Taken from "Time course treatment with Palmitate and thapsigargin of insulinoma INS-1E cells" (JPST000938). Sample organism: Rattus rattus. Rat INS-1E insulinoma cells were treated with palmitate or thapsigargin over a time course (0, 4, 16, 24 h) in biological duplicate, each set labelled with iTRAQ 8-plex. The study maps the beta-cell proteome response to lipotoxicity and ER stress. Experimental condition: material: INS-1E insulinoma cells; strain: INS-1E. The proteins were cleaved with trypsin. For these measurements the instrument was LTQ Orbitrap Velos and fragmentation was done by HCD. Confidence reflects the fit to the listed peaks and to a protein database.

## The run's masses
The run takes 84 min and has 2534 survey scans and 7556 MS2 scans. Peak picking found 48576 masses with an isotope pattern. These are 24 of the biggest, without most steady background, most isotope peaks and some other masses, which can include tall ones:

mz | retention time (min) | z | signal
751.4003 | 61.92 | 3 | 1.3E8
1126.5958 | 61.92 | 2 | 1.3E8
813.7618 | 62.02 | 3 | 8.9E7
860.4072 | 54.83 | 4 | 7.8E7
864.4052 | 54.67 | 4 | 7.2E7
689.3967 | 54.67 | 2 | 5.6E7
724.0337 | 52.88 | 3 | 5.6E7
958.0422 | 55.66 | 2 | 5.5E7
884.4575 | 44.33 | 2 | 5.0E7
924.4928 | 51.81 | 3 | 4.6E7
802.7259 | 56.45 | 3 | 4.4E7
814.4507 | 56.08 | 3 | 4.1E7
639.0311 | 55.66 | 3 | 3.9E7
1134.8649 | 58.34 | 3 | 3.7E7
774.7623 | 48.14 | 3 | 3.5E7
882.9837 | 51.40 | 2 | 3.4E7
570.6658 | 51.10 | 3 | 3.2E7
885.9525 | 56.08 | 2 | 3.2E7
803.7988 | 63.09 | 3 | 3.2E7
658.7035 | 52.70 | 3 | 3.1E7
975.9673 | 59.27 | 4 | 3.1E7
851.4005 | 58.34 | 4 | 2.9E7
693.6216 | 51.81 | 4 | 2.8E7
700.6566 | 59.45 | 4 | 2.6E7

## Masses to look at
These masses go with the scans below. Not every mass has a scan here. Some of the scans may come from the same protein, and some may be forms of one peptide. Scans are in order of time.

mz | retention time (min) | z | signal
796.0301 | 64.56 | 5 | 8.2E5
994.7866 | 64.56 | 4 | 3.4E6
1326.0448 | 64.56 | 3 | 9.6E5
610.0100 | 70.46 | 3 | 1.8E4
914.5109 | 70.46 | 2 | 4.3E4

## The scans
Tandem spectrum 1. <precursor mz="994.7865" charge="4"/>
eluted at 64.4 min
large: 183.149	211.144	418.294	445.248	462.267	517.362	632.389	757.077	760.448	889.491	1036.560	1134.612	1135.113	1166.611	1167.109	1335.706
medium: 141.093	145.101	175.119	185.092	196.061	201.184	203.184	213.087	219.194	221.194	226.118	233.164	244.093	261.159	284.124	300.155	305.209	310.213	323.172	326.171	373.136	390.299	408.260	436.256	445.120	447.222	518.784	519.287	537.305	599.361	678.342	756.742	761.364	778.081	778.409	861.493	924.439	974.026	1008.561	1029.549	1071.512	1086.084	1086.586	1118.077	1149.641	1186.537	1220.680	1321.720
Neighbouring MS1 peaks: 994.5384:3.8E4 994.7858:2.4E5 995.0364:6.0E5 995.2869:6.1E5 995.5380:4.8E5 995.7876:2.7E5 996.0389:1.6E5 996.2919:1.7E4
Top candidate: [iTRAQ8plex]-LVDQEFLADPLVPPQLTIK[iTRAQ8plex]DFYM[Oxidation]TDSISR
How sure: 0.99
Could also be: nothing close
Protein: NADH-ubiquinone oxidoreductase 75 kDa subunit, mitochondrial (Ndufs1, Q66HF1, Rattus norvegicus)
Labelled peaks: 175.119 y1; 183.149 int. PL-CO; 185.092 int. DP-CO; 211.144 int. PL; 213.087 int. DP; 226.118 int. PQ; 233.164 int. FL-CO; 244.093 int. DQ; 261.159 int. FL; 284.124 int. ADP; 300.155 int. LAD; 305.209 whole tag; 310.213 int. PLV; 323.172 int. PPQ; 326.171 int. DPL; 373.136 int. DQE; 390.299 a1; 418.294 b1; 436.256 int. PPQL; 447.222 int. FLAD; 462.267 y4; 517.362 b2; 537.305 int. PPQLT; 632.389 b3; 678.342 y6; 760.448 b4; 778.081 y17^3+; 778.409 y17^3+ isotope; 861.493 a5; 889.491 b5; 924.439 y8-CH4SO; 1008.561 a6; 1036.560 b6; 1071.512 y9-CH4SO; 1086.084 y16-CH4SO^2+; 1086.586 y16-CH4SO^2+ isotope; 1118.077 y16^2+; 1134.612 y17-CH4SO^2+; 1135.113 y17-CH4SO^2+ isotope; 1149.641 b7; 1166.611 y17^2+; 1167.109 y17^2+ isotope; 1186.537 y10-CH4SO; 1220.680 b8; 1335.706 b9

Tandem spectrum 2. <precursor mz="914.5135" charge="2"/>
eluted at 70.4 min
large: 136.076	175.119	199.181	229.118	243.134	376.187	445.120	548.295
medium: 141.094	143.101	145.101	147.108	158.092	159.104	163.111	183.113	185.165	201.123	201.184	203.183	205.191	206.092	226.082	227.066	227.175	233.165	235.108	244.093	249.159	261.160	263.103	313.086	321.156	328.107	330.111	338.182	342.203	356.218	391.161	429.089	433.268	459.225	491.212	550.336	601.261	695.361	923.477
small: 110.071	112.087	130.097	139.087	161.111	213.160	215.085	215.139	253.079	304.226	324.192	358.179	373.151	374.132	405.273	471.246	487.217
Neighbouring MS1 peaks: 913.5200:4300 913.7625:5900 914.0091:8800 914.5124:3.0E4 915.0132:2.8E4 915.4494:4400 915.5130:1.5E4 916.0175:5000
Top candidate: [iTRAQ8plex]-QDFIDLIEVIYR
How sure: 0.99
Could also be: nothing close
Protein: Thioredoxin-like protein (Txnl4b, A0ABK0LW60, Rattus norvegicus)
Labelled peaks: 112.087 Imm-R-NH3; 136.076 Imm-Y; 158.092 y1-NH3; 175.119 y1; 321.156 y2-NH3; 338.182 y2; 342.203 int. IDL; 356.218 int. LIE; 376.187 int. DFI; 405.273 a1; 433.268 b1; 471.246 int. DLIE; 491.212 int. DFID; 548.295 b2; 550.336 y4; 695.361 b3; 923.477 b5

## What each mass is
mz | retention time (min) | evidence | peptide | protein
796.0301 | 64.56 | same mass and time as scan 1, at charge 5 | [iTRAQ8plex]-LVDQEFLADPLVPPQLTIK[iTRAQ8plex]DFYM[Oxidation]TDSISR | Ndufs1
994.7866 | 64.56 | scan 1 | [iTRAQ8plex]-LVDQEFLADPLVPPQLTIK[iTRAQ8plex]DFYM[Oxidation]TDSISR | Ndufs1
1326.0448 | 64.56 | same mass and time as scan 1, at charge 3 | [iTRAQ8plex]-LVDQEFLADPLVPPQLTIK[iTRAQ8plex]DFYM[Oxidation]TDSISR | Ndufs1
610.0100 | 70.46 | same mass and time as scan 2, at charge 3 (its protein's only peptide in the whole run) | [iTRAQ8plex]-QDFIDLIEVIYR | Txnl4b (rests on one peptide)
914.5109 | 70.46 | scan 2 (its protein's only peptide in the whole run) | [iTRAQ8plex]-QDFIDLIEVIYR | Txnl4b (rests on one peptide)